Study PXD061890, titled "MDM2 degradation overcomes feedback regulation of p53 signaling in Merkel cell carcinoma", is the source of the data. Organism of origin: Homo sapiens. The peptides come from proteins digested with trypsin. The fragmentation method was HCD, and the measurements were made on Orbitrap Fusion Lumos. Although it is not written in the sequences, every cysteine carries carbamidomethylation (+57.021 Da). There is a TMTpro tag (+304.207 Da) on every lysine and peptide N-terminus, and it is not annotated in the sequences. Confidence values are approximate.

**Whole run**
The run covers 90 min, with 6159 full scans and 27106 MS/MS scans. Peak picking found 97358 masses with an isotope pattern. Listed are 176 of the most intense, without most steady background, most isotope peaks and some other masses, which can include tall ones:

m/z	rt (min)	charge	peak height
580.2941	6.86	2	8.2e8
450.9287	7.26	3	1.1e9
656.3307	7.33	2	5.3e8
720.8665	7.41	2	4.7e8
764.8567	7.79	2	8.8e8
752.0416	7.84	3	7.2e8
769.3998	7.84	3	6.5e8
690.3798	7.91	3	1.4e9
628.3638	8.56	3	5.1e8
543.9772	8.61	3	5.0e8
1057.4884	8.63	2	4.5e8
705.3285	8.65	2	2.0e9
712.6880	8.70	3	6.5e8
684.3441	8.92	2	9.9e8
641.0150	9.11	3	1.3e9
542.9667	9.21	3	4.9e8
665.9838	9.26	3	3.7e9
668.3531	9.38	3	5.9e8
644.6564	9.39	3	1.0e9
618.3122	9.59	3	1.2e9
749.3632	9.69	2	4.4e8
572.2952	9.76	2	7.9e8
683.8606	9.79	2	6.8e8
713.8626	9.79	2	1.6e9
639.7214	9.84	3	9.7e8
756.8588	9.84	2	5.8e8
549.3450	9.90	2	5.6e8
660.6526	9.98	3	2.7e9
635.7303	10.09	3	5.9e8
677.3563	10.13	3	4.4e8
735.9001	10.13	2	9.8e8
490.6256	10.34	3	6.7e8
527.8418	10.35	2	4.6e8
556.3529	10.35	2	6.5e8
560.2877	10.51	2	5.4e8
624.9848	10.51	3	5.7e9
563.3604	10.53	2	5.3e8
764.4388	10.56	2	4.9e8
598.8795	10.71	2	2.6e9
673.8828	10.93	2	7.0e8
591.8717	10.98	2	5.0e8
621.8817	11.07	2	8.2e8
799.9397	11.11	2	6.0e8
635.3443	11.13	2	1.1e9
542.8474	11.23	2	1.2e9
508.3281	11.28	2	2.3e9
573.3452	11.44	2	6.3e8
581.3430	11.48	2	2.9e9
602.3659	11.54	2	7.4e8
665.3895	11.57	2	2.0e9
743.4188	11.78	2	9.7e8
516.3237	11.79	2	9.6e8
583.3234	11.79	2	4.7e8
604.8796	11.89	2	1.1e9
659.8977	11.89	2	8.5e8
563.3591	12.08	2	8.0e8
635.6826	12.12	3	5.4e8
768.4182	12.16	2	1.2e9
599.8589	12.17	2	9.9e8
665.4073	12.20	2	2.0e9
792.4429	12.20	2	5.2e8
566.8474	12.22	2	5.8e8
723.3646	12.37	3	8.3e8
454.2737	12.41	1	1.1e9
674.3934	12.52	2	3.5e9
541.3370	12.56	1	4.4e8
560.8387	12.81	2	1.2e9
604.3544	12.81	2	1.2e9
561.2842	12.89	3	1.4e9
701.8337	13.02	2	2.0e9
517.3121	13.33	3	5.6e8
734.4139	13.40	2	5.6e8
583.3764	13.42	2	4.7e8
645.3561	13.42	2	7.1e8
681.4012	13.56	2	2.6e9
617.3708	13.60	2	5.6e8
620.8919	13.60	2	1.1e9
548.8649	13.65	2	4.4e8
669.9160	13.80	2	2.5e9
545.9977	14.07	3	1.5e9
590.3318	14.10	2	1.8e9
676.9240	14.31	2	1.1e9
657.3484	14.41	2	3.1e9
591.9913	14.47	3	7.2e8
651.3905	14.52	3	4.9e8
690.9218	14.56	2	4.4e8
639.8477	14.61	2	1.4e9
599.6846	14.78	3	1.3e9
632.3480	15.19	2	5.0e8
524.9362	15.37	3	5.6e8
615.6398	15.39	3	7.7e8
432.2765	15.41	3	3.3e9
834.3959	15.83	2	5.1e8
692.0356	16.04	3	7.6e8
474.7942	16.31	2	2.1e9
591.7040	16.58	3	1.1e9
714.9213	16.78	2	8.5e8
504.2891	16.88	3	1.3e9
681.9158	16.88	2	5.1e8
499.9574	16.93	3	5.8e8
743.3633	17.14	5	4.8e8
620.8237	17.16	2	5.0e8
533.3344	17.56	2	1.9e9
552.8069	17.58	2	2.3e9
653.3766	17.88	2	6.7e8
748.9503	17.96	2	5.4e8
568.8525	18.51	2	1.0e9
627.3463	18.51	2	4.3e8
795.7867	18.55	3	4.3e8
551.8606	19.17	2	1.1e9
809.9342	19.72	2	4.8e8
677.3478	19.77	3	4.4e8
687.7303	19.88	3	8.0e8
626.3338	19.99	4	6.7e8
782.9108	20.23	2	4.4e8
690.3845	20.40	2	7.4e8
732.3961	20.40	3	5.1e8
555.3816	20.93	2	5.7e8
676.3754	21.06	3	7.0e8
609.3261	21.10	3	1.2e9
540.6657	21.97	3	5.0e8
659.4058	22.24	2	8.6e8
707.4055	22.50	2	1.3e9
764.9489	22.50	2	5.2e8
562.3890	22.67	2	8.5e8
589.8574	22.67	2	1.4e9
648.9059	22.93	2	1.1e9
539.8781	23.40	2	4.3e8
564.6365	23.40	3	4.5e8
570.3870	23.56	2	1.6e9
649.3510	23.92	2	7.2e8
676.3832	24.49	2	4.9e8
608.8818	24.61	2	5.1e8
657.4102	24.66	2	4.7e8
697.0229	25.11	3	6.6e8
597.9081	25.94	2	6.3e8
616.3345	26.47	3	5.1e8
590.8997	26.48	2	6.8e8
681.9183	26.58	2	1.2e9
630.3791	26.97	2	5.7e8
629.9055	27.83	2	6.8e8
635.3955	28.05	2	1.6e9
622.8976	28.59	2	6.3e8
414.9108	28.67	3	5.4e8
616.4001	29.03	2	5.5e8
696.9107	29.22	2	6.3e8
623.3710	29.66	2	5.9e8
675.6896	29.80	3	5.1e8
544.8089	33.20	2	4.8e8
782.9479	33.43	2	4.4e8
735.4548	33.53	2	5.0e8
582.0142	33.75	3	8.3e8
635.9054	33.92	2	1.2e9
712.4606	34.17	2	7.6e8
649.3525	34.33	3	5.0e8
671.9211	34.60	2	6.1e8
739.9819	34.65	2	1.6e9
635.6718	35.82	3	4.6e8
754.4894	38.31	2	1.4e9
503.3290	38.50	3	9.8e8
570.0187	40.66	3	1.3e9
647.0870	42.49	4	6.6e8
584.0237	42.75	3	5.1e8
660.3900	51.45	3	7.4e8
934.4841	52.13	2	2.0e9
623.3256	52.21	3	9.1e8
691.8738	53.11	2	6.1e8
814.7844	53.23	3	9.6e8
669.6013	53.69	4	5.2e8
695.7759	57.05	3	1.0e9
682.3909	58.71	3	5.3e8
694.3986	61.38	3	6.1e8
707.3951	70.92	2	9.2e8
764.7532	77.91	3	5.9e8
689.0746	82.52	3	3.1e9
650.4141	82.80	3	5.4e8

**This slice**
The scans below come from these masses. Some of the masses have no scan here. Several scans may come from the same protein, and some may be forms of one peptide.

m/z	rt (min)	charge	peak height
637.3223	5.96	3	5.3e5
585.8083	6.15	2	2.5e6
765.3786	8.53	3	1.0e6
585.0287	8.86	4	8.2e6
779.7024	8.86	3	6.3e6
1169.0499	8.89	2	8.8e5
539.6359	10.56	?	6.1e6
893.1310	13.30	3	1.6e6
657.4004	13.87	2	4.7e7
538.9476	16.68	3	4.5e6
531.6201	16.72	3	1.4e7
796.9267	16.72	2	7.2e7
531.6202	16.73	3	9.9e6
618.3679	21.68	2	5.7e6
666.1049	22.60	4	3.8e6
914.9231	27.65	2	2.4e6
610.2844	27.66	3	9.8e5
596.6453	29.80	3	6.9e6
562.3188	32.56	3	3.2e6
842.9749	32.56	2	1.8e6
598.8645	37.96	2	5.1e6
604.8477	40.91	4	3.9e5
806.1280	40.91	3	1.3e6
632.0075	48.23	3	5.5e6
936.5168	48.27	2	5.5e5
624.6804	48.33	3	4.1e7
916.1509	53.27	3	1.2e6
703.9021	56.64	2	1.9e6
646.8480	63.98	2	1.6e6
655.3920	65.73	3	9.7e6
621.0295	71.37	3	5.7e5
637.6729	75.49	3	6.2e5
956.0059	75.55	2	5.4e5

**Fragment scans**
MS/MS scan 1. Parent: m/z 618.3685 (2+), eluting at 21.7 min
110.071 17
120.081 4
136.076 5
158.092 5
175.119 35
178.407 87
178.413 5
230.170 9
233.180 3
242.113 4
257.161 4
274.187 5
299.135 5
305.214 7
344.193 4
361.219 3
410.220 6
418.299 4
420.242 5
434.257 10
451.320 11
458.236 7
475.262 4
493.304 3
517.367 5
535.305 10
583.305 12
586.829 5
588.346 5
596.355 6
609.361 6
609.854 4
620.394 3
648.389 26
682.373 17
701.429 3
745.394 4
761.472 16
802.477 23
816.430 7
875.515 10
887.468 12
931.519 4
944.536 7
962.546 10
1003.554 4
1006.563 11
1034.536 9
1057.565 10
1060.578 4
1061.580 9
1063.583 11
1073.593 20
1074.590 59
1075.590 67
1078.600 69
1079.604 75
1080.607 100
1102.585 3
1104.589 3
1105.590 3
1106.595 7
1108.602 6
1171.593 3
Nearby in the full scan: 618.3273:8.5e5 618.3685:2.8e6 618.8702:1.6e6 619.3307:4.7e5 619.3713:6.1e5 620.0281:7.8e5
Proposed sequence: ETILNSVR (very strong, 99%)
From: Ribosome-releasing factor 2, mitochondrial (GFM2, Q969S9)
Matched peaks: 175.119 [y1]; 648.389 [b3]; 802.477 [y7]; 761.472 [b4]; 962.546 [b6]; 535.305 [b2]; 434.257 [b1]; 875.515 [b5]; 458.236 [y4-NH3]; 944.536 [b6-H2O]; 305.214 [intact tag]; 609.361 [precursor-H2O(2+)]; 158.092 [y1-NH3]; 588.346 [y5]; 274.187 [y2]; 475.262 [y4]; 257.161 [y2-NH3]; 609.854 [precursor-NH3(2+)]; 344.193 [y3-NH3]; 620.394 [a3]; 701.429 [y6]; 361.219 [y3]

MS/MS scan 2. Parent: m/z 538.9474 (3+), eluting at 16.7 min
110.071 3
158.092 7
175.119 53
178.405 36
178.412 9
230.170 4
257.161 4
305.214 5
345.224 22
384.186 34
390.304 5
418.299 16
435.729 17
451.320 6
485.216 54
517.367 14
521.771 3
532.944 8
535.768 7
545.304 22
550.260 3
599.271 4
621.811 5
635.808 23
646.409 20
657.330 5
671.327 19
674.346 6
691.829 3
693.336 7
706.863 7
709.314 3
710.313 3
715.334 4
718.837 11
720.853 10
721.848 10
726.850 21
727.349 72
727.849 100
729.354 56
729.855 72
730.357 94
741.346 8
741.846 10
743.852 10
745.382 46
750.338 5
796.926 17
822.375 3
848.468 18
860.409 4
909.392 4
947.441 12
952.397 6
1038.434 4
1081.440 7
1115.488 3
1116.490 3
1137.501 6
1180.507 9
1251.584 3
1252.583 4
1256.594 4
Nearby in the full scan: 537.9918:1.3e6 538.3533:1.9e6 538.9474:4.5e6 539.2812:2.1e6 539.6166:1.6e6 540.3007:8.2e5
Proposed sequence: LVESDAEAEAVR and a sodium ion in place of a proton (+21.982 Da), position not fixed by the fragments (strong, 90%)
From: Crooked neck-like protein 1 (CRNKL1, Q9BZJ0)
Matched peaks: 485.216 [y9(2+)]; 175.119 [y1]; 745.382 [y7]; 345.224 [y3]; 545.304 [y5]; 646.409 [b3]; 418.299 [b1]; 517.367 [b2]; 1180.507 [y11-NH3]; 532.944 [precursor-H2O(3+)]; 1081.440 [y10-NH3]; 158.092 [y1-NH3]; 952.397 [y9-NH3]; 674.346 [y6]; 305.214 [intact tag]; 390.304 [a1]; 599.271 [y11(2+)]; 257.161 [y2-NH3]

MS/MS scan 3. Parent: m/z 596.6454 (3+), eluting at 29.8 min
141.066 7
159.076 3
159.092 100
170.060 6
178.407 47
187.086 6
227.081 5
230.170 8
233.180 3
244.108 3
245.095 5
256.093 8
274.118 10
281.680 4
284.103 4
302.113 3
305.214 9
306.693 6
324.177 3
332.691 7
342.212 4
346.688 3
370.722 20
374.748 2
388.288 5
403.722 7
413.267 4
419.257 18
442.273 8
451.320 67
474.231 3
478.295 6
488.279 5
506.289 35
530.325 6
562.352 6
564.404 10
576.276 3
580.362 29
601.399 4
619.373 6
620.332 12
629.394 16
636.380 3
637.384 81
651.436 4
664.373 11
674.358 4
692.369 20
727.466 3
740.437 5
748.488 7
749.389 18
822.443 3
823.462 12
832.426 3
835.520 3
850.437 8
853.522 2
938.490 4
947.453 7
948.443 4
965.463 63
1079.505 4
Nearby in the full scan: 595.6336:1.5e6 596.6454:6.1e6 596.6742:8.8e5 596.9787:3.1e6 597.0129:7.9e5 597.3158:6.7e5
Proposed sequence: NSWGTDWGEK (very strong, 99%)
From: Cathepsin F (CTSF, Q9UBX1)
Matched peaks: 159.092 [W immonium]; 637.384 [y3]; 451.320 [y1]; 965.463 [b6]; 506.289 [b2]; 580.362 [y2]; 692.369 [b3]; 749.389 [b4]; 419.257 [b1]; 823.462 [y4]; 664.373 [a3]; 274.118 [int SW]; 305.214 [intact tag]; 850.437 [b5]; 141.066 [int GT-H2O]; 403.722 [y4-NH3(2+)]; 947.453 [b6-H2O]; 619.373 [y3-H2O]; 562.352 [y2-H2O]; 478.295 [a2]; 488.279 [b2-H2O]; 938.490 [y5]; 674.358 [b3-H2O]; 948.443 [b6-NH3]; 281.680 [y2-H2O(2+)]; 822.443 [a5]; 832.426 [b5-H2O]; 302.113 [int DW]; 159.076 [int GT]; 244.108 [int WG]

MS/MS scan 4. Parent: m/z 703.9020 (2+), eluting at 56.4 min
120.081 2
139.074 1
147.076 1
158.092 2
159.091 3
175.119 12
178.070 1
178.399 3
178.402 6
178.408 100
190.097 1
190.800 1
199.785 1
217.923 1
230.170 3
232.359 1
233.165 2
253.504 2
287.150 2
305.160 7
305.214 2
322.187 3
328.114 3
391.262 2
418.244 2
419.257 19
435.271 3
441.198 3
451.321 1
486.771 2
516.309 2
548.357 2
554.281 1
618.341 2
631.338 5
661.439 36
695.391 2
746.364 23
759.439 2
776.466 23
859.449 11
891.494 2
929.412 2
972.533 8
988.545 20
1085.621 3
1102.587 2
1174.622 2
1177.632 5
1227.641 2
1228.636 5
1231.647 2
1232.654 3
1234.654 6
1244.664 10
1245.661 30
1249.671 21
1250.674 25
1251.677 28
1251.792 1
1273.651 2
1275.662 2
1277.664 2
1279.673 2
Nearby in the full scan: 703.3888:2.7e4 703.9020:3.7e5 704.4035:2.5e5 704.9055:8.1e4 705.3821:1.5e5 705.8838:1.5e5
Proposed sequence: NPDDILLFR (very strong, 99%)
From: Regulator of nonsense transcripts 3A (UPF3A, Q9H1J1)
Matched peaks: 661.439 [y5]; 776.466 [y6]; 746.364 [b4]; 988.545 [y8]; 419.257 [b1]; 175.119 [y1]; 859.449 [b5]; 972.533 [b6]; 305.160 [y2-NH3]; 631.338 [b3]; 322.187 [y2]; 328.114 [int PDD]; 441.198 [int PDDI]; 1085.621 [b7]; 435.271 [y3]; 120.081 [F immonium]; 695.391 [precursor-NH3(2+)]; 548.357 [y4]; 391.262 [a1]; 891.494 [y7]; 418.244 [y3-NH3]; 759.439 [y6-NH3]; 158.092 [y1-NH3]; 305.214 [intact tag]; 516.309 [b2]; 554.281 [int PDDIL]

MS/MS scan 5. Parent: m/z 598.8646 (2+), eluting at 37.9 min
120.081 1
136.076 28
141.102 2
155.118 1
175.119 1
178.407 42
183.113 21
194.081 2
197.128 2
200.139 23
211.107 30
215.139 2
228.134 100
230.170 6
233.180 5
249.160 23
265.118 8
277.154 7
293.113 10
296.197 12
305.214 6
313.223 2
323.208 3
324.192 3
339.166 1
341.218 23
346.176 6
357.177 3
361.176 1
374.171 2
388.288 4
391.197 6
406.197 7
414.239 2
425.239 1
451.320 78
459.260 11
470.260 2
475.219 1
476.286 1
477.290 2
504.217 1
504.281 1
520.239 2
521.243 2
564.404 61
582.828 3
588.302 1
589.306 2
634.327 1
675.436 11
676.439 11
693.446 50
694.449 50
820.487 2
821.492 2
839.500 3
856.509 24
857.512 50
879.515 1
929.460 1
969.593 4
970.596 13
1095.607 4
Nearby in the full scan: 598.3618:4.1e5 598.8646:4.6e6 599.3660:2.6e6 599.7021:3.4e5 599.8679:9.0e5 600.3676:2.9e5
Proposed sequence: unassigned

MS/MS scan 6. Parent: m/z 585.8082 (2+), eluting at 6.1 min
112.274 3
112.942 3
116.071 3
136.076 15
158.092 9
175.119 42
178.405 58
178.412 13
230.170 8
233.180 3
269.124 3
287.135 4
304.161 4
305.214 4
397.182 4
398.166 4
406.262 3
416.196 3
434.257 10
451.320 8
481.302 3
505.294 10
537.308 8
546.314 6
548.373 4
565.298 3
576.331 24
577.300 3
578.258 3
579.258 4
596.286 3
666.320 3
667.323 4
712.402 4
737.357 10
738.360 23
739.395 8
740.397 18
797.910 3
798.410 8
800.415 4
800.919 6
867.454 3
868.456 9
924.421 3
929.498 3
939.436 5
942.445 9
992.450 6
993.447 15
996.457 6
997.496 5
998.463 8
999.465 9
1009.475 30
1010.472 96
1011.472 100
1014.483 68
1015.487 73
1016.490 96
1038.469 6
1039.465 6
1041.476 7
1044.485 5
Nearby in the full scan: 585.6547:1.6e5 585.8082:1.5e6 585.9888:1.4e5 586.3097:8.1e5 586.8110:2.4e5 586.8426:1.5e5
Proposed sequence: EAAYQER (very strong, 99%)
From: RNA-binding protein 25 (RBM25, P49756)
Matched peaks: 175.119 [y1]; 576.331 [b3]; 136.076 [Y immonium]; 737.357 [y6]; 505.294 [b2]; 434.257 [b1]; 158.092 [y1-NH3]; 739.395 [b4]; 287.135 [y2-NH3]; 304.161 [y2]; 305.214 [intact tag]; 867.454 [b5]; 578.258 [y4-NH3]; 666.320 [y5]; 406.262 [a1]

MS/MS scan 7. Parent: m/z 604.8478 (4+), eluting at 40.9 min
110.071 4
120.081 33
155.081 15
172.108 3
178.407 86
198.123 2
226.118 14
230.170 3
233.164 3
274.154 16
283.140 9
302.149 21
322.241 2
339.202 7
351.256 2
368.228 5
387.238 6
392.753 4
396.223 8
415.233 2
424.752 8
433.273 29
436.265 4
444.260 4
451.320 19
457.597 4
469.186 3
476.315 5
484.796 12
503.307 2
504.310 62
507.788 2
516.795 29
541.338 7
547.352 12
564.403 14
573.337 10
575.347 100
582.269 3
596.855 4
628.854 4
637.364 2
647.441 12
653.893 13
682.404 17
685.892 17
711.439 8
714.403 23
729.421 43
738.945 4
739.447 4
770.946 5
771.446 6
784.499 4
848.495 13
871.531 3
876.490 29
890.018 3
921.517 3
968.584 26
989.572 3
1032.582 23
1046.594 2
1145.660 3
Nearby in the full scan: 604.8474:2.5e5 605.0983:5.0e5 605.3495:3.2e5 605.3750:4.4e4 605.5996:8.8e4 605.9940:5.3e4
Proposed sequence: QAAPGFIGPQLPSHM[Oxidation]IK (very strong, 99%)
From: Ubiquitin carboxyl-terminal hydrolase 42 (USP42, Q9H9J4)
Matched peaks: 575.347 [b3]; 504.310 [b2]; 729.421 [b5]; 120.081 [F immonium]; 433.273 [b1]; 516.795 [y6(2+)]; 876.490 [b6]; 968.584 [y6-CH4SO]; 1032.582 [y6]; 714.403 [y10(2+)]; 302.149 [int PGF]; 451.320 [y1]; 682.404 [y10-CH4SO(2+)]; 685.892 [y9(2+)]; 155.081 [int PG]; 564.403 [y2]; 226.118 [int PQ]; 848.495 [y4]; 653.893 [y9-CH4SO(2+)]; 484.796 [y6-CH4SO(2+)]; 647.441 [y3-CH4SO]; 547.352 [a3]; 573.337 [y7(2+)]; 283.140 [int GPQ]; 424.752 [y4(2+)]; 711.439 [y3]; 396.223 [int IGPQ]; 541.338 [y7-CH4SO(2+)]; 339.202 [int PQL]; 771.446 [y11(2+)+i]; 770.946 [y11(2+)]; 476.315 [a2]; 739.447 [y11-CH4SO(2+)+i]; 392.753 [y4-CH4SO(2+)]; 784.499 [y4-CH4SO]; 110.071 [H immonium]; 457.597 [y9(3+)]; 628.854 [y8-NH3(2+)]; 738.945 [y11-CH4SO(2+)]; 989.572 [b7]; 871.531 [y5-CH4SO]; 469.186 [int PSHM[Oxidation]]; 921.517 [y14(2+)]; 1145.660 [y7]; 582.269 [int PSHM[Oxidation]I]; 1046.594 [b8]; 198.123 [int PQ-CO]; 507.788 [y6-H2O(2+)]; 637.364 [y8(2+)]; 415.233 [int PGFI]

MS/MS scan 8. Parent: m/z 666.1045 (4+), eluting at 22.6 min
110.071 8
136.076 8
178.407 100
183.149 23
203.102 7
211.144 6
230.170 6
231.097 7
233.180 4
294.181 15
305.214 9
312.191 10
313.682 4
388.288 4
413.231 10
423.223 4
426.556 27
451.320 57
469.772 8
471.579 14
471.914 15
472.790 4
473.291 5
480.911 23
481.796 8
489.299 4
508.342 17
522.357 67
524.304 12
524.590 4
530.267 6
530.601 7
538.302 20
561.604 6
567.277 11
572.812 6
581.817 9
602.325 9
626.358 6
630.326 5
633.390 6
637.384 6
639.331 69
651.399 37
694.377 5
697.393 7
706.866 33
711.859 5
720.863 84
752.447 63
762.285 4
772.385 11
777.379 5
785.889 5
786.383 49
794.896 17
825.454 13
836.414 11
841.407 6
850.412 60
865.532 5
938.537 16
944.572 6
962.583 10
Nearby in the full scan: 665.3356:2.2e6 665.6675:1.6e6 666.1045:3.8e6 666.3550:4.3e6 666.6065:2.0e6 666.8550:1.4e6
Proposed sequence: PSHAQLHSDYMQPLTEAK (very strong, 99%)
From: Xaa-Pro aminopeptidase 3 (XPNPEP3, Q9NQH7)
Matched peaks: 720.863 [b10(2+)]; 639.331 [b9(2+)]; 522.357 [y2]; 752.447 [y4]; 850.412 [b12(2+)]; 451.320 [y1]; 786.383 [b11(2+)]; 651.399 [y3]; 426.556 [b9(3+)]; 183.149 [int PL-CO]; 480.911 [b10(3+)]; 538.302 [b7(2+)]; 938.537 [b6]; 294.181 [int PLT-H2O]; 825.454 [b5]; 567.277 [b12(3+)]; 413.231 [b5(2+)]; 312.191 [int PLT]; 962.583 [y6]; 581.817 [b8(2+)]; 305.214 [intact tag]; 469.772 [b6(2+)]; 136.076 [Y immonium]; 110.071 [H immonium]; 481.796 [y6(2+)]; 203.102 [int TE-CO]; 231.097 [int TE]; 697.393 [b4]; 626.358 [b3]; 633.390 [y3-H2O]; 211.144 [int PL]; 944.572 [y6-H2O]; 572.812 [b8-H2O(2+)]; 841.407 [b12-H2O(2+)]; 865.532 [y5]; 630.326 [b9-H2O(2+)]; 777.379 [b11-H2O(2+)]; 711.859 [b10-H2O(2+)]; 472.790 [y6-H2O(2+)]; 313.682 [b3(2+)]; 524.590 [b11(3+)]; 489.299 [b2]

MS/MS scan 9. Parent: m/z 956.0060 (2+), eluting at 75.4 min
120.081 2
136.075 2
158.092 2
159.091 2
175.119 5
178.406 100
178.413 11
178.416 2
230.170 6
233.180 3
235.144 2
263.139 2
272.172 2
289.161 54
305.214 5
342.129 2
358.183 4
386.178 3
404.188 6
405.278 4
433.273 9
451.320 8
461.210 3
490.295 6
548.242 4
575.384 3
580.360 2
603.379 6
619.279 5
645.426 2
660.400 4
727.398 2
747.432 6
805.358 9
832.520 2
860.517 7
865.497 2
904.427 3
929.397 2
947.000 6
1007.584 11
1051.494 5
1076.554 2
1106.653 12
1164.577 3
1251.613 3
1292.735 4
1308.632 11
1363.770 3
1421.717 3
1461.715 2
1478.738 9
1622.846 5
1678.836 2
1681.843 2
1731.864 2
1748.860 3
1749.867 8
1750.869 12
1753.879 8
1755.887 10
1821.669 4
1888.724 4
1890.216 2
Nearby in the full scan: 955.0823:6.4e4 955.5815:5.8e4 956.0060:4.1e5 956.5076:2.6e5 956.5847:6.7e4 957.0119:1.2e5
Proposed sequence: QGLGSIFVWASGN[Deamidated]GGR (very strong, 99%)
From: Proprotein convertase subtilisin/kexin type 6 (PCSK6, P29122)
Matched peaks: 289.161 [y3]; 1106.653 [b8]; 1007.584 [b7]; 1308.632 [y13]; 805.358 [y8]; 1478.738 [y15]; 433.273 [b1]; 860.517 [b6]; 747.432 [b5]; 603.379 [b3]; 404.188 [y4]; 947.000 [precursor-H2O(2+)]; 490.295 [b2]; 1051.494 [y10]; 619.279 [y7]; 305.214 [intact tag]; 175.119 [y1]; 1622.846 [b13]; 548.242 [y6]; 660.400 [b4]; 405.278 [a1]; 1292.735 [b9]; 1164.577 [y11]; 1421.717 [y14]; 1251.613 [y12]; 904.427 [y9]; 575.384 [a3]; 386.178 [y4-H2O]; 1363.770 [b10]; 461.210 [y5]; 159.091 [W immonium]; 1461.715 [y15-NH3]; 832.520 [a6]; 120.081 [F immonium]; 158.092 [y1-NH3]

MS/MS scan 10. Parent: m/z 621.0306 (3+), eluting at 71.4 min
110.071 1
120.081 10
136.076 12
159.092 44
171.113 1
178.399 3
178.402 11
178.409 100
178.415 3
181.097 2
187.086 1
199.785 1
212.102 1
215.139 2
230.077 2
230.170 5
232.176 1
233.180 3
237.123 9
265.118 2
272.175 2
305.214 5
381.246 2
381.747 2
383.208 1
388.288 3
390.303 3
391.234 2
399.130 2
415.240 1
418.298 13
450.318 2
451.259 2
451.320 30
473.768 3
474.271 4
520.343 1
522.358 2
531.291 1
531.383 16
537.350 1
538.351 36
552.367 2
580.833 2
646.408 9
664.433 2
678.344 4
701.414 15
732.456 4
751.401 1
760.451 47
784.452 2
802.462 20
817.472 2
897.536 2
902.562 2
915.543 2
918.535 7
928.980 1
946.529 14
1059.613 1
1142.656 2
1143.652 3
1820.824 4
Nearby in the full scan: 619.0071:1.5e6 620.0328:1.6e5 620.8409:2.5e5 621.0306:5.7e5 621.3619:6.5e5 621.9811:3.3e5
Proposed sequence: LLN[Deamidated]NWLTYSK (very strong, 98%)
From: Serine/threonine-protein phosphatase 1 regulatory subunit 10 (PPP1R10, Q96QC0)
Matched peaks: 760.451 [b4]; 159.092 [W immonium]; 538.351 [y2]; 451.320 [y1]; 802.462 [y4]; 531.383 [b2]; 701.414 [y3]; 946.529 [b5]; 418.298 [b1]; 136.076 [Y immonium]; 646.408 [b3]; 237.123 [int TY-CO]; 918.535 [a5]; 305.214 [intact tag]; 732.456 [a4]; 390.303 [a1]; 915.543 [y5]; 215.139 [int LT]; 784.452 [y4-H2O]; 897.536 [y5-H2O]; 230.077 [int N[Deamidated]N]; 1142.656 [b7-H2O]; 265.118 [int TY]; 520.343 [y2-H2O]; 1059.613 [b6]

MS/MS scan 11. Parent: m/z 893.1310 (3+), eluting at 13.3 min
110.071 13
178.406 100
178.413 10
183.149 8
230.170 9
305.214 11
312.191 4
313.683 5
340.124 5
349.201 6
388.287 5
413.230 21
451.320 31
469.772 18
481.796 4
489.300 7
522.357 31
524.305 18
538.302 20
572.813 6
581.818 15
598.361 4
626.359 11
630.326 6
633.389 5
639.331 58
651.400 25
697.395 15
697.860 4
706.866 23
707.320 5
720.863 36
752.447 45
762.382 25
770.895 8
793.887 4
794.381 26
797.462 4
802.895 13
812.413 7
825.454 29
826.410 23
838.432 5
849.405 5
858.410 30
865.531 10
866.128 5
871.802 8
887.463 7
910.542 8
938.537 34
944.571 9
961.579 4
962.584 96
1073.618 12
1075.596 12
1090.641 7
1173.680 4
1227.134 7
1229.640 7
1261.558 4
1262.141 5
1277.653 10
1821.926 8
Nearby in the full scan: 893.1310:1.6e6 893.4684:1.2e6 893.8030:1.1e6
Compared with scan 8, this peptide measures about 15.98 Da heavier. Recurring here: scan 8's b10(2+), y1, y2, y3, y4, y5, y6 and y6(2+). Moved by the same mass, divided by the ion's charge: scan 8's b11(2+) to 794.381, b12(2+) to 858.410.
Proposed sequence: PSHAQLHSDYM[Oxidation]QPLTEAK (strong, 90%)
From: Xaa-Pro aminopeptidase 3 (XPNPEP3, Q9NQH7)
Matched peaks: 962.584 [y6]; 639.331 [b9(2+)]; 752.447 [y4]; 720.863 [b10(2+)]; 938.537 [b6]; 522.357 [y2]; 451.320 [y1]; 858.410 [b12(2+)]; 825.454 [b5]; 794.381 [b11(2+)]; 651.400 [y3]; 413.230 [b5(2+)]; 538.302 [b7(2+)]; 469.772 [b6(2+)]; 581.818 [b8(2+)]; 697.395 [b4]; 110.071 [H immonium]; 1075.596 [b7]; 1073.618 [y7-NH3]; 305.214 [intact tag]; 626.359 [b3]; 865.531 [y5]; 1277.653 [b9]; 944.571 [y6-H2O]; 871.802 [precursor-CH4SO(3+)]; 910.542 [a6]; 1090.641 [y7]; 887.463 [precursor-NH3(3+)]; 489.300 [b2]; 630.326 [b9-H2O(2+)]; 572.813 [b8-H2O(2+)]; 349.201 [b4(2+)]; 313.683 [b3(2+)]; 340.124 [int HSD]; 849.405 [b12-H2O(2+)]; 633.389 [y3-H2O]; 312.191 [int PLT]; 598.361 [a3]; 797.462 [a5]; 481.796 [y6(2+)]; 1173.680 [y8-CH4SO]

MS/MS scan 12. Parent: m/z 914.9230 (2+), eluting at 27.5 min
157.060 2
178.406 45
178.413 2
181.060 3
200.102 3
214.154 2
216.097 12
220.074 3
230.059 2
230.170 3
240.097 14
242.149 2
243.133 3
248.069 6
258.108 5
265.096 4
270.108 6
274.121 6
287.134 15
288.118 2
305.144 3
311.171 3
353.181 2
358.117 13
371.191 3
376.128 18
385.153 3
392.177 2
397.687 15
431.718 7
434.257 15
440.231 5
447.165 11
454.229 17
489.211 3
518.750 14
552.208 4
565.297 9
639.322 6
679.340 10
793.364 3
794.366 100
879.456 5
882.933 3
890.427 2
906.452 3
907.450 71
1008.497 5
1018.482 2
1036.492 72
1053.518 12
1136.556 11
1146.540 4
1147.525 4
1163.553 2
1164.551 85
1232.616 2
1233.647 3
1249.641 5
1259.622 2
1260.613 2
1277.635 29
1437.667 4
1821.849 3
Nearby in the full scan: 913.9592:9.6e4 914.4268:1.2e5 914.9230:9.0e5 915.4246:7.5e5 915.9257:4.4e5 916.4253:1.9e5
Proposed sequence: EMNDIEQICSQAS (very strong, 99%)
From: Xaa-Pro aminopeptidase 3 (XPNPEP3, Q9NQH7)
Matched peaks: 794.366 [b4]; 1164.551 [b7]; 1036.492 [b6]; 907.450 [b5]; 1277.635 [b8]; 376.128 [int CSQ]; 434.257 [b1]; 287.134 [y3-H2O]; 240.097 [int EQ-H2O]; 358.117 [int CSQ-H2O]; 216.097 [int SQ]; 1136.556 [a7]; 447.165 [int CSQA]; 679.340 [b3]; 565.297 [b2]; 248.069 [int CS]; 274.121 [int IC]; 1249.641 [a8]; 1008.497 [a6]; 879.456 [a5]; 258.108 [int EQ]; 1437.667 [b9]; 1146.540 [b7-H2O]; 1147.525 [b7-NH3]; 552.208 [y5]; 220.074 [int CS-CO]; 200.102 [int QA]; 243.133 [int IE]; 305.144 [y3]; 489.211 [int QICS]; 371.191 [int IEQ]; 1018.482 [b6-H2O]; 1260.613 [b8-NH3]; 214.154 [int QI-CO]; 230.059 [int CS-H2O]; 890.427 [b5-NH3]; 288.118 [y3-NH3]; 242.149 [int QI]; 353.181 [int IEQ-H2O]; 1259.622 [b8-H2O]; 392.177 [y4]

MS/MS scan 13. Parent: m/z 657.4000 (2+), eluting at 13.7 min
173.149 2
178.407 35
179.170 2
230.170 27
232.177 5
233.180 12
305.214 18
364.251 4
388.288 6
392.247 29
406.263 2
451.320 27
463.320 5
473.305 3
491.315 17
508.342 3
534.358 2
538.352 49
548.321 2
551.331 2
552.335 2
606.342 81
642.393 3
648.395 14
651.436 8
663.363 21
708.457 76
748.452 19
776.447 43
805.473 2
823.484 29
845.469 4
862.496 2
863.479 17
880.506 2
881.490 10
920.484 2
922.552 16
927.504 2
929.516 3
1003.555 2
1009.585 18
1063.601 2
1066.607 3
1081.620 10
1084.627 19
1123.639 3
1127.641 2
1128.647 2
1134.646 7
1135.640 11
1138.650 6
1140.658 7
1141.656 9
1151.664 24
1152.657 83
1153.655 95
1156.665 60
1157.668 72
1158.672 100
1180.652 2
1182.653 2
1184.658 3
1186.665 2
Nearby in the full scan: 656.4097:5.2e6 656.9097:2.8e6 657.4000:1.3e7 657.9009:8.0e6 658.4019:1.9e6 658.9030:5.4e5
Proposed sequence: SVDGISK (very strong, 99%)
From: Serine/threonine-protein phosphatase 1 regulatory subunit 10 (PPP1R10, Q96QC0)
Matched peaks: 606.342 [b3]; 708.457 [y4]; 538.352 [y2]; 776.447 [b5]; 392.247 [b1]; 823.484 [y5]; 451.320 [y1]; 663.363 [b4]; 748.452 [a5]; 305.214 [intact tag]; 863.479 [b6]; 491.315 [b2]; 922.552 [y6]; 648.395 [precursor-H2O(2+)]; 651.436 [y3]; 463.320 [a2]; 845.469 [b6-H2O]; 364.251 [a1]; 473.305 [b2-H2O]; 805.473 [y5-H2O]

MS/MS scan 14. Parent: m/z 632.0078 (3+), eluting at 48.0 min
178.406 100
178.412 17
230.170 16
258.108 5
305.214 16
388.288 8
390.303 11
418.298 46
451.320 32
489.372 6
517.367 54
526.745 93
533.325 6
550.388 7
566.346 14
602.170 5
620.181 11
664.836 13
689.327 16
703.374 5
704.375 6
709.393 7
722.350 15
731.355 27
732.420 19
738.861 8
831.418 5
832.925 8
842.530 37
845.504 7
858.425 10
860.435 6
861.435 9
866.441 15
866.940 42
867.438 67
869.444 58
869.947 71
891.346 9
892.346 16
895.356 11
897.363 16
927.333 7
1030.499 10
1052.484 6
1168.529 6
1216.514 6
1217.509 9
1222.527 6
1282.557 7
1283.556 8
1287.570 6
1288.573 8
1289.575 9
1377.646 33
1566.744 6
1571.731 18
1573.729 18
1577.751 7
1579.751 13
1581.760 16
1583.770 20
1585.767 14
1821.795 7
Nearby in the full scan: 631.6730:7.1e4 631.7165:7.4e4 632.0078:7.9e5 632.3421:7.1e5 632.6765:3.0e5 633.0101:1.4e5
Proposed sequence: LVPLDYGEDDK plus a sodium ion in place of a proton (+21.982 Da), site not determined (strong, 90%)
From: RNA-binding protein 25 (RBM25, P49756)
Matched peaks: 526.745 [y6(2+)]; 517.367 [b2]; 418.298 [b1]; 842.530 [b5]; 1377.646 [y9]; 451.320 [y1]; 305.214 [intact tag]; 689.327 [y9(2+)]; 566.346 [y2]; 390.303 [a1]; 738.861 [y10(2+)]; 1052.484 [y6]; 489.372 [a2]

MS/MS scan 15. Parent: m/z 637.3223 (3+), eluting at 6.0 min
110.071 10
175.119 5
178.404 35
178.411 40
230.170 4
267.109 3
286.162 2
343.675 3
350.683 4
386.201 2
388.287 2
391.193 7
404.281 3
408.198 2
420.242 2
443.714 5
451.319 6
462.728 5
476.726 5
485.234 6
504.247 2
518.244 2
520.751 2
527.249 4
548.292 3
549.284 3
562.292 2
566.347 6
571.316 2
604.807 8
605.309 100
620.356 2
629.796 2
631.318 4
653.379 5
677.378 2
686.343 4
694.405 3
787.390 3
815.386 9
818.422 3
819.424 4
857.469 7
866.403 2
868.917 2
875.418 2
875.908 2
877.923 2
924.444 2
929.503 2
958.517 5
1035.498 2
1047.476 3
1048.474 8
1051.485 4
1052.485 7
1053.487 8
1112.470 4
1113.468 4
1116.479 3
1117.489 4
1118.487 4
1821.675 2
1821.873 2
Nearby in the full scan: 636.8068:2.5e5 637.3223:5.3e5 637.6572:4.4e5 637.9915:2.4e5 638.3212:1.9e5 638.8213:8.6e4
Proposed sequence: EDHENSQNNSK (strong, 90%)
From: Uncharacterized protein encoded by LINC02872 (LINC02872, A2RU37)
Matched peaks: 110.071 [H immonium]; 815.386 [b4]; 451.319 [y1]; 686.343 [b3]; 631.318 [precursor-H2O(3+)]; 549.284 [b2]; 787.390 [a4]; 548.292 [y7(2+)]; 343.675 [b3(2+)]; 408.198 [b4(2+)]

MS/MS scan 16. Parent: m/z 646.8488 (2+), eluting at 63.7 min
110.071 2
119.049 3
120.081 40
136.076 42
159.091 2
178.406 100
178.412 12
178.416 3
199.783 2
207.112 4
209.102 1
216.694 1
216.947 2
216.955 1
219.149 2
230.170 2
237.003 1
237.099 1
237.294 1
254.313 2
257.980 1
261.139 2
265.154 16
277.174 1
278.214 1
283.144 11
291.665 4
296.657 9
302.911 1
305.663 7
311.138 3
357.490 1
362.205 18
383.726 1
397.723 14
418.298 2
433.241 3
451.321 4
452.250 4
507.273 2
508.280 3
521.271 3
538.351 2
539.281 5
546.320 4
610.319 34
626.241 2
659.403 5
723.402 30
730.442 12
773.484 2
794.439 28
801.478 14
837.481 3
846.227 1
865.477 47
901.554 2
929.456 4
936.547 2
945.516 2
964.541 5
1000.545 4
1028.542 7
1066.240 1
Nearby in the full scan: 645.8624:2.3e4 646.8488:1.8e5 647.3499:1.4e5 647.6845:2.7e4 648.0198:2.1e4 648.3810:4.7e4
Proposed sequence: M[Oxidation]SALAAYFV (very strong, 99%)
From: DNA topoisomerase 3-beta-1 (TOP3B, O95985)
Matched peaks: 865.477 [b6]; 136.076 [Y immonium]; 120.081 [F immonium]; 610.319 [b3]; 723.402 [b4]; 794.439 [b5]; 265.154 [y2]; 801.478 [b6-CH4SO]; 730.442 [b5-CH4SO]; 283.144 [int YF-CO]; 1028.542 [b7]; 539.281 [b2]; 964.541 [b7-CH4SO]; 659.403 [b4-CH4SO]; 452.250 [b1]; 1000.545 [a7]; 546.320 [b3-CH4SO]; 311.138 [int YF]; 837.481 [a6]; 521.271 [b2-H2O]

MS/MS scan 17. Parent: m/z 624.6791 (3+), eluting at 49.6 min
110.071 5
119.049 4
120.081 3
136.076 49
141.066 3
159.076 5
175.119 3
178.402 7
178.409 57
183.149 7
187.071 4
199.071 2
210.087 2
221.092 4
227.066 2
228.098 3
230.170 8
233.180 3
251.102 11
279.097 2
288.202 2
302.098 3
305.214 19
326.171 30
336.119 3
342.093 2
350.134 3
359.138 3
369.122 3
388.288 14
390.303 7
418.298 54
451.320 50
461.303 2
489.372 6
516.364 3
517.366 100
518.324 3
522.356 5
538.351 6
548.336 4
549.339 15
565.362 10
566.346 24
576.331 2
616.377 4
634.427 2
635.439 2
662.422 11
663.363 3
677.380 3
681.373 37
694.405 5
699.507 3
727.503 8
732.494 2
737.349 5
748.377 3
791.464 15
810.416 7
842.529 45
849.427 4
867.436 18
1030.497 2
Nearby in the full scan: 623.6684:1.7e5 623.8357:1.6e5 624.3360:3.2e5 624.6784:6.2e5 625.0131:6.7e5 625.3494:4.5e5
Against scan 14, this peptide measures about 21.99 Da lighter. Shared peaks include scan 14's b1, b2, b5, y1 and y2. Moved by the same mass: scan 14's y6 to 1030.497.
Proposed sequence: LVPLDYGEDDK (very strong, 99%)
From: RNA-binding protein 25 (RBM25, P49756)
Matched peaks: 517.366 [b2]; 418.298 [b1]; 451.320 [y1]; 136.076 [Y immonium]; 842.529 [b5]; 681.373 [y3]; 326.171 [int PLD]; 566.346 [y2]; 305.214 [intact tag]; 867.436 [y5]; 251.102 [int DY-CO]; 727.503 [b4]; 390.303 [a1]; 810.416 [y4]; 489.372 [a2]; 159.076 [int GE-CO]; 187.071 [int GE]; 849.427 [y5-H2O]; 221.092 [int YG]; 548.336 [y2-H2O]; 302.098 [int GED]; 699.507 [a4]; 663.363 [y3-H2O]; 350.134 [int YGE]; 336.119 [int DYG]; 1030.497 [y6]; 279.097 [int DY]

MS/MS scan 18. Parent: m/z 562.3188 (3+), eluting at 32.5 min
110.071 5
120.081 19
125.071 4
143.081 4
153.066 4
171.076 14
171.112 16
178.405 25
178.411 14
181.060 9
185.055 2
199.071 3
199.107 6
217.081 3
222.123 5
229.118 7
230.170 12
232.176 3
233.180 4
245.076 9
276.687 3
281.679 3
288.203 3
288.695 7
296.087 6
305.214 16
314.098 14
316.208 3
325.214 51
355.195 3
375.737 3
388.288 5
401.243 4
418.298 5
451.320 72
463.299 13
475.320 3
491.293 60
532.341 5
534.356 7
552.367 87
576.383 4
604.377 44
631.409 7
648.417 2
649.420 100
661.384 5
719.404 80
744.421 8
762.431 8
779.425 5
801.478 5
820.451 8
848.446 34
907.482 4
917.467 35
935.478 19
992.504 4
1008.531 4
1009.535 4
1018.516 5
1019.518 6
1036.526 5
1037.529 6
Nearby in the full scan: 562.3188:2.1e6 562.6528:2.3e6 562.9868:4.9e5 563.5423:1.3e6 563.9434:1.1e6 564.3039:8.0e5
Proposed sequence: WLDESTPTK (very strong, 99%)
From: Ubiquitin carboxyl-terminal hydrolase 48 (USP48, Q86UV5)
Matched peaks: 649.420 [y3]; 552.367 [y2]; 719.404 [b3]; 451.320 [y1]; 491.293 [b1]; 325.214 [y3(2+)]; 604.377 [b2]; 917.467 [b5-H2O]; 848.446 [b4]; 935.478 [b5]; 305.214 [intact tag]; 171.112 [int TP-CO]; 463.299 [a1]; 245.076 [int DE]; 820.451 [a4]; 229.118 [int LD]; 534.356 [y2-H2O]; 631.409 [y3-H2O]; 1019.518 [b6-H2O+i]; 199.107 [int TP]; 1037.529 [b6+i]; 1018.516 [b6-H2O]; 1036.526 [b6]; 576.383 [a2]; 907.482 [a5]; 1009.535 [a6+i]; 1008.531 [a6]; 217.081 [int ES]; 199.071 [int ES-H2O]; 276.687 [y2(2+)]; 375.737 [y4(2+)]; 316.208 [y3-H2O(2+)]

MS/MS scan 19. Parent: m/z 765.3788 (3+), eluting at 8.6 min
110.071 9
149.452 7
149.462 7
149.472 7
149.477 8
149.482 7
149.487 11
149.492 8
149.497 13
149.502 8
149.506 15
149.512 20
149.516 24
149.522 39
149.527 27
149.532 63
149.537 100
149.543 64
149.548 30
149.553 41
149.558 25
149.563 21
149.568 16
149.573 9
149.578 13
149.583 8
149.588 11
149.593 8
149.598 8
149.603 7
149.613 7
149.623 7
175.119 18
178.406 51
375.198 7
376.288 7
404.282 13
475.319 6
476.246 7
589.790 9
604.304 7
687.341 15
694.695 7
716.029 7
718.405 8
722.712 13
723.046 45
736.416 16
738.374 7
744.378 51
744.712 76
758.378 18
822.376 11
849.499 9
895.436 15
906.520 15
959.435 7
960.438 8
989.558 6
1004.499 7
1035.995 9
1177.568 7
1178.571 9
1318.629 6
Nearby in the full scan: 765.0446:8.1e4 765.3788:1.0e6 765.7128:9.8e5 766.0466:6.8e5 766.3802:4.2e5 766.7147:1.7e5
Proposed sequence: VASSSLGM[Oxidation]GPQHAM[Oxidation]QTAER (strong, 90%)
From: DNA topoisomerase 3-beta-1 (TOP3B, O95985)
Matched peaks: 175.119 [y1]; 758.378 [y7-CH4SO]; 736.416 [b5]; 895.436 [y8-CH4SO]; 687.341 [y6-CH4SO]; 906.520 [b7]; 404.282 [b1]; 822.376 [y7]; 1178.571 [y11-CH4SO+i]; 849.499 [b6]; 110.071 [H immonium]; 718.405 [b5-H2O]; 960.438 [y8+i]; 604.304 [y5]; 1177.568 [y11-CH4SO]; 959.435 [y8]; 375.198 [y3]; 376.288 [a1]; 476.246 [y4]; 475.319 [b2]; 989.558 [b8-CH4SO]

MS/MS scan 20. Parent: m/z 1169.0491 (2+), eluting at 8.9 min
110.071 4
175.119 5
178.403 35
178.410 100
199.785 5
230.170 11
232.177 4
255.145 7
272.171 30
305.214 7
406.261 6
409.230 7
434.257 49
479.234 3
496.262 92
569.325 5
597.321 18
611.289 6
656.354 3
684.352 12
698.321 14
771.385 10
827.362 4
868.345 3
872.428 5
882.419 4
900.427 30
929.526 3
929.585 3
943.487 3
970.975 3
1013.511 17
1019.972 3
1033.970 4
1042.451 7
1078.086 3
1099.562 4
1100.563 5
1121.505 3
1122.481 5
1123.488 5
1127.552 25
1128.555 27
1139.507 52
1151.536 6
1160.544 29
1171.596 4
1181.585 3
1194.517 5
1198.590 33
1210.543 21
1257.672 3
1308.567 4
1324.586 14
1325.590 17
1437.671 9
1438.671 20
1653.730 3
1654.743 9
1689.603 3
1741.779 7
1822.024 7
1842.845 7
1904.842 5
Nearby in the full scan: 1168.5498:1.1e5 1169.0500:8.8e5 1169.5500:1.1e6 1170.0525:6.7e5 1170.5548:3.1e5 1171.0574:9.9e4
Proposed sequence: EYSSELNAPSQESDSHPR (very strong, 99%)
From: RNA-binding protein 25 (RBM25, P49756)
Matched peaks: 496.262 [y4]; 1139.507 [y10]; 434.257 [b1]; 1198.590 [b8]; 272.171 [y2]; 900.427 [b5]; 1160.544 [precursor-NH3(2+)]; 1128.555 [b7+i]; 1127.552 [b7]; 1210.543 [y11]; 597.321 [b2]; 1325.590 [y12+i]; 1013.511 [b6]; 698.321 [y6]; 1324.586 [y12]; 684.352 [b3]; 771.385 [b4]; 1437.671 [y13]; 409.230 [y3]; 1042.451 [y9]; 255.145 [y2-NH3]; 305.214 [intact tag]; 611.289 [y5]; 406.261 [a1]; 872.428 [a5]; 1123.488 [y10-NH3+i]; 1100.563 [a7+i]; 569.325 [a2]; 1122.481 [y10-NH3]; 175.119 [y1]; 827.362 [y7]; 882.419 [b5-H2O]; 1099.562 [a7]; 110.071 [H immonium]; 479.234 [y4-NH3]; 1121.505 [y10-H2O]; 656.354 [a3]

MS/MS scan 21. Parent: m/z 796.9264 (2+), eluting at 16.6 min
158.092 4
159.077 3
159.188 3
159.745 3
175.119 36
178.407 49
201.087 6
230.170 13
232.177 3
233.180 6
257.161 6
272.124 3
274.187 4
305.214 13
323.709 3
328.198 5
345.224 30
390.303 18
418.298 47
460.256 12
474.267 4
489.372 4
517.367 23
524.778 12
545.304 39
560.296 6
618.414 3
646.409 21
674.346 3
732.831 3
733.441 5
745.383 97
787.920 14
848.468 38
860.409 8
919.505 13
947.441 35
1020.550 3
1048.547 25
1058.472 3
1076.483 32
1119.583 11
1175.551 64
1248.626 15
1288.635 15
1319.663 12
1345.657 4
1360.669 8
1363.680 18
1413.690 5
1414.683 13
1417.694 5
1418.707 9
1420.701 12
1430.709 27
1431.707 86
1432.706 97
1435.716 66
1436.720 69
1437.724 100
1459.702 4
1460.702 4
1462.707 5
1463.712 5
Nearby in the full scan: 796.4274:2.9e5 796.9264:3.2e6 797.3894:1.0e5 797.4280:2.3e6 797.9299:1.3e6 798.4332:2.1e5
Against scan 2, the neutral mass is about 21.98 Da lighter. Shared peaks include scan 2's b1, b2, b3, y1, y3, y5, y6 and y7.
Proposed sequence: LVESDAEAEAVR (very strong, 99%)
From: Crooked neck-like protein 1 (CRNKL1, Q9BZJ0)
Matched peaks: 745.383 [y7]; 1175.551 [y11]; 418.298 [b1]; 545.304 [y5]; 848.468 [b5]; 175.119 [y1]; 947.441 [y9]; 1076.483 [y10]; 345.224 [y3]; 1048.547 [b7]; 517.367 [b2]; 646.409 [b3]; 390.303 [a1]; 1248.626 [b9]; 787.920 [precursor-H2O(2+)]; 919.505 [b6]; 305.214 [intact tag]; 1319.663 [b10]; 1119.583 [b8]; 860.409 [y8]; 201.087 [int AE]; 257.161 [y2-NH3]; 733.441 [b4]; 328.198 [y3-NH3]; 158.092 [y1-NH3]; 474.267 [y4]; 489.372 [a2]; 274.187 [y2]; 674.346 [y6]; 1058.472 [y10-H2O]; 272.124 [int AEA]; 618.414 [a3]; 1020.550 [a7]

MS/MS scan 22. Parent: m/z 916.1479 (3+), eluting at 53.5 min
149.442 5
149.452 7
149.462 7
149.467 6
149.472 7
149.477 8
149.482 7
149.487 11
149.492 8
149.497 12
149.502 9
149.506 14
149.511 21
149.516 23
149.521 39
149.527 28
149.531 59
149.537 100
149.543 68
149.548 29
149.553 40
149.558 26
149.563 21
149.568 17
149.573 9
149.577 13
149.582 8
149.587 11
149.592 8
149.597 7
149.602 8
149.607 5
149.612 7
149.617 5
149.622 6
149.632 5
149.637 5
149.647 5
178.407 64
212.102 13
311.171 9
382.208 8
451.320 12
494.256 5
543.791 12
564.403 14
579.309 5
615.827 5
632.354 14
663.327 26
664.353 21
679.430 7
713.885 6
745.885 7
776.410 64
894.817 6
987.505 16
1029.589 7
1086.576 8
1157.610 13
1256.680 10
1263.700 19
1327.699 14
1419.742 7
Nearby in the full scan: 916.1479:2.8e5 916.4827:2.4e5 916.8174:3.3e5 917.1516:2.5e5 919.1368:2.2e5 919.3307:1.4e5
Proposed sequence: NEDIPNVAVYPHN[Ammonia-loss]GM[Oxidation]IDLK (moderate, 70%)
From: Sodium/potassium-transporting ATPase subunit beta-3 (ATP1B3, P54709), if the peptide is right
Matched peaks: 776.410 [b4]; 663.327 [b3]; 664.353 [y9(2+)]; 1263.700 [y9-CH4SO]; 987.505 [b6]; 632.354 [y9-CH4SO(2+)]; 1327.699 [y9]; 564.403 [y2]; 1157.610 [b8]; 451.320 [y1]; 1256.680 [b9]; 311.171 [int PNV]; 1086.576 [b7]; 382.208 [int PNVA]; 745.885 [y10(2+)]; 679.430 [y3]; 1419.742 [b10]; 1029.589 [y7-CH4SO]; 894.817 [precursor-CH4SO(3+)]; 713.885 [y10-CH4SO(2+)]; 615.827 [y8(2+)]

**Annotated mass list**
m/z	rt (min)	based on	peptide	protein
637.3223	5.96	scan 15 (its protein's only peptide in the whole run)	EDHENSQNNSK	LINC02872 (rests on one peptide)
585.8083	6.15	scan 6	EAAYQER	RBM25
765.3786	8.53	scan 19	VASSSLGM[Oxidation]GPQHAM[Oxidation]QTAER	TOP3B
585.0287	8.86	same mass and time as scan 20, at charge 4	EYSSELNAPSQESDSHPR	RBM25
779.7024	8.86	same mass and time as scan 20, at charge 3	EYSSELNAPSQESDSHPR	RBM25
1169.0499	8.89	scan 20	EYSSELNAPSQESDSHPR	RBM25
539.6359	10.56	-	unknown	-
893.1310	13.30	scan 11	PSHAQLHSDYM[Oxidation]QPLTEAK	XPNPEP3
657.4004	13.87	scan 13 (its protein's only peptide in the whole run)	SVDGISK	PPP1R10 (rests on one peptide)
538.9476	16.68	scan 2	LVESDAEAEAVR with a sodium ion in place of a proton (+21.982 Da) (unlocalised)	CRNKL1
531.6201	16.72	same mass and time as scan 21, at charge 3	LVESDAEAEAVR	CRNKL1
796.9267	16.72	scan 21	LVESDAEAEAVR	CRNKL1
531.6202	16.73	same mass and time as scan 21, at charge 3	LVESDAEAEAVR	CRNKL1
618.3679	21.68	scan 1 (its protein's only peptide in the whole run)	ETILNSVR	GFM2 (rests on one peptide)
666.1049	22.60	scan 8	PSHAQLHSDYMQPLTEAK	XPNPEP3
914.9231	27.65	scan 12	EMNDIEQICSQAS	XPNPEP3
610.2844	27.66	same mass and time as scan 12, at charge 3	EMNDIEQICSQAS	XPNPEP3
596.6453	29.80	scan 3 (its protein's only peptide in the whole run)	NSWGTDWGEK	CTSF (rests on one peptide)
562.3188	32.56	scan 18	WLDESTPTK	USP48
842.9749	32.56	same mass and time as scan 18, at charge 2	WLDESTPTK	USP48
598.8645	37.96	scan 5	unknown	-
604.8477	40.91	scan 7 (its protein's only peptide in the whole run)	QAAPGFIGPQLPSHM[Oxidation]IK	USP42 (rests on one peptide)
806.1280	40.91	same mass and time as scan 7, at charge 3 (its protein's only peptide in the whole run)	QAAPGFIGPQLPSHM[Oxidation]IK	USP42 (rests on one peptide)
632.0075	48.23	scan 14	LVPLDYGEDDK with a sodium ion in place of a proton (+21.982 Da) (unlocalised)	RBM25
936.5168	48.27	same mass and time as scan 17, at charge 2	LVPLDYGEDDK	RBM25
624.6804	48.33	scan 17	LVPLDYGEDDK	RBM25
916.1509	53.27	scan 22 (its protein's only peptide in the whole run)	NEDIPNVAVYPHN[Ammonia-loss]GM[Oxidation]IDLK (uncertain)	ATP1B3, if the peptide is right (rests on one peptide)
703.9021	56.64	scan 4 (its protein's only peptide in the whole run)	NPDDILLFR	UPF3A (rests on one peptide)
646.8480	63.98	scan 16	M[Oxidation]SALAAYFV	TOP3B
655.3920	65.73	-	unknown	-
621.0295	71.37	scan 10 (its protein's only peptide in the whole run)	LLN[Deamidated]NWLTYSK	PPP1R10 (rests on one peptide)
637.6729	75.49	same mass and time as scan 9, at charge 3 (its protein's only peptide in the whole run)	QGLGSIFVWASGN[Deamidated]GGR	PCSK6 (rests on one peptide)
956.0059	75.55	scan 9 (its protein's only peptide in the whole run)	QGLGSIFVWASGN[Deamidated]GGR	PCSK6 (rests on one peptide)

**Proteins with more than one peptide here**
- Scans 6, 14, 17 and 20: 3 peptides of RNA-binding protein 25 (RBM25, P49756). These scans cover residues 217-234, 454-460 and 712-722 of its 843 residues.
- Scans 8, 11 and 12: 2 peptides of Xaa-Pro aminopeptidase 3 (XPNPEP3, Q9NQH7). These scans cover residues 209-226 and 495-507 of its 507 residues.
- Scans 10 and 13: 2 peptides of Serine/threonine-protein phosphatase 1 regulatory subunit 10 (PPP1R10, Q96QC0). These scans cover residues 27-33 and 74-83 of its 940 residues.
- Scans 16 and 19: 2 peptides of DNA topoisomerase 3-beta-1 (TOP3B, O95985). These scans cover residues 309-327 and 854-862 of its 862 residues.